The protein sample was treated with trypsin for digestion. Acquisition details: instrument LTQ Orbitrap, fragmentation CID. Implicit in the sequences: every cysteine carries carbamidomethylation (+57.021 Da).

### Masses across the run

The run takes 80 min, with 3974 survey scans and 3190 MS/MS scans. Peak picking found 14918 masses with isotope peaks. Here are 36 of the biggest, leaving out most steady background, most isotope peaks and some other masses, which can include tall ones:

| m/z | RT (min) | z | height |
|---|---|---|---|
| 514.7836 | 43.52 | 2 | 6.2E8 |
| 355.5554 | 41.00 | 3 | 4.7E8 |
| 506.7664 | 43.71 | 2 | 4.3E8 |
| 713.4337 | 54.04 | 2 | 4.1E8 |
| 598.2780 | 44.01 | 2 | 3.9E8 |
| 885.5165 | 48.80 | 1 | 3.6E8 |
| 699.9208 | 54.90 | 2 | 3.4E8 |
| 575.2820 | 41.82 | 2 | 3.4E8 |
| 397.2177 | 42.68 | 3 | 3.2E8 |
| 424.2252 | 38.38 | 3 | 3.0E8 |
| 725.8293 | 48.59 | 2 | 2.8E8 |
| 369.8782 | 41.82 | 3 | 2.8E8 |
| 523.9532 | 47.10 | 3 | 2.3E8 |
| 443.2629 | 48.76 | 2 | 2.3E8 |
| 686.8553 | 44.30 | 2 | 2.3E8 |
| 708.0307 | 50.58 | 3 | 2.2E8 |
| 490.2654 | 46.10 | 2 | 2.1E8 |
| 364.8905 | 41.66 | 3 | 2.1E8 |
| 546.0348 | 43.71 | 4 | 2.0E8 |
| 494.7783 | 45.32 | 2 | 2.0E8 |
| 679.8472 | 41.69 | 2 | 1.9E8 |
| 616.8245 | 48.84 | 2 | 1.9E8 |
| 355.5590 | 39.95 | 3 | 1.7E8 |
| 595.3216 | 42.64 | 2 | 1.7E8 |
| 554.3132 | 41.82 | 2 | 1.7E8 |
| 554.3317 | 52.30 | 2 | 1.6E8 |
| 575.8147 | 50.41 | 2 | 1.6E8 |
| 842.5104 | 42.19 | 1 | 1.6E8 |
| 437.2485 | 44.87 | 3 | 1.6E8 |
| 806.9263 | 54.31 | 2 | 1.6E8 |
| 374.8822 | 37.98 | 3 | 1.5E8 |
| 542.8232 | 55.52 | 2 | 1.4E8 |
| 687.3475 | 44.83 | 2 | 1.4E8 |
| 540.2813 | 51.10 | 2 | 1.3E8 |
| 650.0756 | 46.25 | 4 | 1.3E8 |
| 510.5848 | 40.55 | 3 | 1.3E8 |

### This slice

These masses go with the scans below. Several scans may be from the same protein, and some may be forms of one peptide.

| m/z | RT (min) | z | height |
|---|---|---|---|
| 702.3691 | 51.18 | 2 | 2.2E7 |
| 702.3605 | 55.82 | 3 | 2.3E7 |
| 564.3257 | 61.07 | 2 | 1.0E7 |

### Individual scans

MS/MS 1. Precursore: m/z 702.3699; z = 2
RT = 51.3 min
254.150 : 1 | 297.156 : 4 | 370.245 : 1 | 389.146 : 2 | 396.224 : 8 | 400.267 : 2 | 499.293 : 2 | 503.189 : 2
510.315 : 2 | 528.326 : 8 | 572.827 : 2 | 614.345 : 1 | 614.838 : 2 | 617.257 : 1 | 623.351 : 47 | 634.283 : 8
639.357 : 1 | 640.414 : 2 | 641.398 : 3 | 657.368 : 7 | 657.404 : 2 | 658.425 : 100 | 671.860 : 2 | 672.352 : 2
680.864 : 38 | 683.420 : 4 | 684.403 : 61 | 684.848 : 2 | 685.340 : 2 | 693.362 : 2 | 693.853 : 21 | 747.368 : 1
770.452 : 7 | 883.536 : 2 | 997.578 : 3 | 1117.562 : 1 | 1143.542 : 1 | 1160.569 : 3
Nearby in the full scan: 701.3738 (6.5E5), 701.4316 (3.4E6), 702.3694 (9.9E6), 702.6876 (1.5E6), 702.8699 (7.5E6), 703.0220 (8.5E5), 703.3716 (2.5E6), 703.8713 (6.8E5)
Explained peaks: no assignments
Proposed peptides: none found

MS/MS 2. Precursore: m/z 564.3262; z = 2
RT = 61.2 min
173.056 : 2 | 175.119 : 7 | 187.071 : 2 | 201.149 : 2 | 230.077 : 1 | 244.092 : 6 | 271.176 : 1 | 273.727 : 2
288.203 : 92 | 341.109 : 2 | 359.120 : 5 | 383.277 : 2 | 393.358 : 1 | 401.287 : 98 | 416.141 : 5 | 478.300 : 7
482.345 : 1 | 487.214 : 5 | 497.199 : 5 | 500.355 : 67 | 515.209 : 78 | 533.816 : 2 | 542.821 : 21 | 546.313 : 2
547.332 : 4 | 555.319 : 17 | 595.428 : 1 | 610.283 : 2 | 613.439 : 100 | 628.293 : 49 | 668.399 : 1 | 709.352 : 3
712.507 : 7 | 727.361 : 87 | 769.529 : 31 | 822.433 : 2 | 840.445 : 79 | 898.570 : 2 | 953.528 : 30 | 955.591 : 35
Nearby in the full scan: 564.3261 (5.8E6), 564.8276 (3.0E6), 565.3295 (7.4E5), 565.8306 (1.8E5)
Explained peaks: y1 = 175.119, y2-NH3 = 271.176, y2 = 288.203, y3-H2O = 383.277, y3 = 401.287, y4-H2O = 482.345, a4 = 487.214, b4-H2O = 497.199, y4 = 500.355, b4 = 515.209, parent-H2O^2+ = 555.319, b5-H2O = 610.283, y5 = 613.439, b5 = 628.293, b6-H2O = 709.352, b6 = 727.361, b7-H2O = 822.433, b7 = 840.445, b8 = 953.528
Proposed peptides:
* (carb)-DQVELVILR, probability 75%
* none of these, probability 25%

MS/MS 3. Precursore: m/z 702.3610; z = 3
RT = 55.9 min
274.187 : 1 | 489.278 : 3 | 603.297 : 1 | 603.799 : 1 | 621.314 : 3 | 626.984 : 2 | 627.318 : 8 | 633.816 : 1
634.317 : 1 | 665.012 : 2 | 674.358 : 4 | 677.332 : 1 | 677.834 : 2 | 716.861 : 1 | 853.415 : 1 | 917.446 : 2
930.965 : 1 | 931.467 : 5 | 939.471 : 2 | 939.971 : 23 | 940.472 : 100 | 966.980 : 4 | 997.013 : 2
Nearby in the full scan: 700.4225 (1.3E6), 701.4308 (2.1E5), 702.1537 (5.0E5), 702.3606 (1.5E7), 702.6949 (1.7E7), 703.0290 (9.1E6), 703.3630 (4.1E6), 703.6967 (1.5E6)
Explained peaks: y2 = 274.187, y4 = 489.278, y6 = 674.358, y17-NH3^2+ = 930.965, y17^2+ = 939.471
Proposed peptides:
* (carb)-AIPSEVLSNSYNLGQSQVR, probability 35%
* none of these, probability 65%

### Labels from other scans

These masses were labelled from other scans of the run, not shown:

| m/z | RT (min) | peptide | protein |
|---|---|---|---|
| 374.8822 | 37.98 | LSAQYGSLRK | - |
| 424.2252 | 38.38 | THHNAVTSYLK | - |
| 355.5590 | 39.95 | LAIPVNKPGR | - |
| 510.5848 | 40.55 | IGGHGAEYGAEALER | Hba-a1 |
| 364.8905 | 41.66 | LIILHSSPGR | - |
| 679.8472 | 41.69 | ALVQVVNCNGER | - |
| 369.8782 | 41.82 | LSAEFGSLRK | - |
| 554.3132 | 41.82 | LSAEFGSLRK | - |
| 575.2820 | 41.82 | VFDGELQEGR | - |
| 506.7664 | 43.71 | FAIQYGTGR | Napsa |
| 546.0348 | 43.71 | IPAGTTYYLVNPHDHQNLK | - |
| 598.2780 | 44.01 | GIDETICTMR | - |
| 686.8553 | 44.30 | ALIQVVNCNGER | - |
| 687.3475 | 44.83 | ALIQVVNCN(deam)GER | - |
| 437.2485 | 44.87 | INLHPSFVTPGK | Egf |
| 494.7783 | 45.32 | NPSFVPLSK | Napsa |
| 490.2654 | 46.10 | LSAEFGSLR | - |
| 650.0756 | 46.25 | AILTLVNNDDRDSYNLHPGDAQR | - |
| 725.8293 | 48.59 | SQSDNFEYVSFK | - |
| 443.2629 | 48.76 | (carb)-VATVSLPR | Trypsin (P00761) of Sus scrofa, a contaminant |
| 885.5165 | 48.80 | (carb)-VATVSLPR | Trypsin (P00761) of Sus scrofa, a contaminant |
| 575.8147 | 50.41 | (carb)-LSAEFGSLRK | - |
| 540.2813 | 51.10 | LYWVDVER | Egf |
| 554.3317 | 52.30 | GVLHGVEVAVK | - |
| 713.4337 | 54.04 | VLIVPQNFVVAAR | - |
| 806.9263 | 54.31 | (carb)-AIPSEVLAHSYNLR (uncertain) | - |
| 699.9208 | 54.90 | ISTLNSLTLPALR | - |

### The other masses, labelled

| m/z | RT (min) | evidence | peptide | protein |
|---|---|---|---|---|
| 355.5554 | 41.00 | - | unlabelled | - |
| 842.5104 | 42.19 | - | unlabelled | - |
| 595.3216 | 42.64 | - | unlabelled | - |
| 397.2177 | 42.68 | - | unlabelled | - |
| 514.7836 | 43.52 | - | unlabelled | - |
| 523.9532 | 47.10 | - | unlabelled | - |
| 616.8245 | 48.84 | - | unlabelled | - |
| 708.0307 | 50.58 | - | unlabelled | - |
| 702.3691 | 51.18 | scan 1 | unlabelled | - |
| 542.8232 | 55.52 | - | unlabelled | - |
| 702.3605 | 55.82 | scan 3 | (carb)-AIPSEVLSNSYNLGQSQVR (only a guess) | - |
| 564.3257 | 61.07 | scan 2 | (carb)-DQVELVILR (uncertain) | - |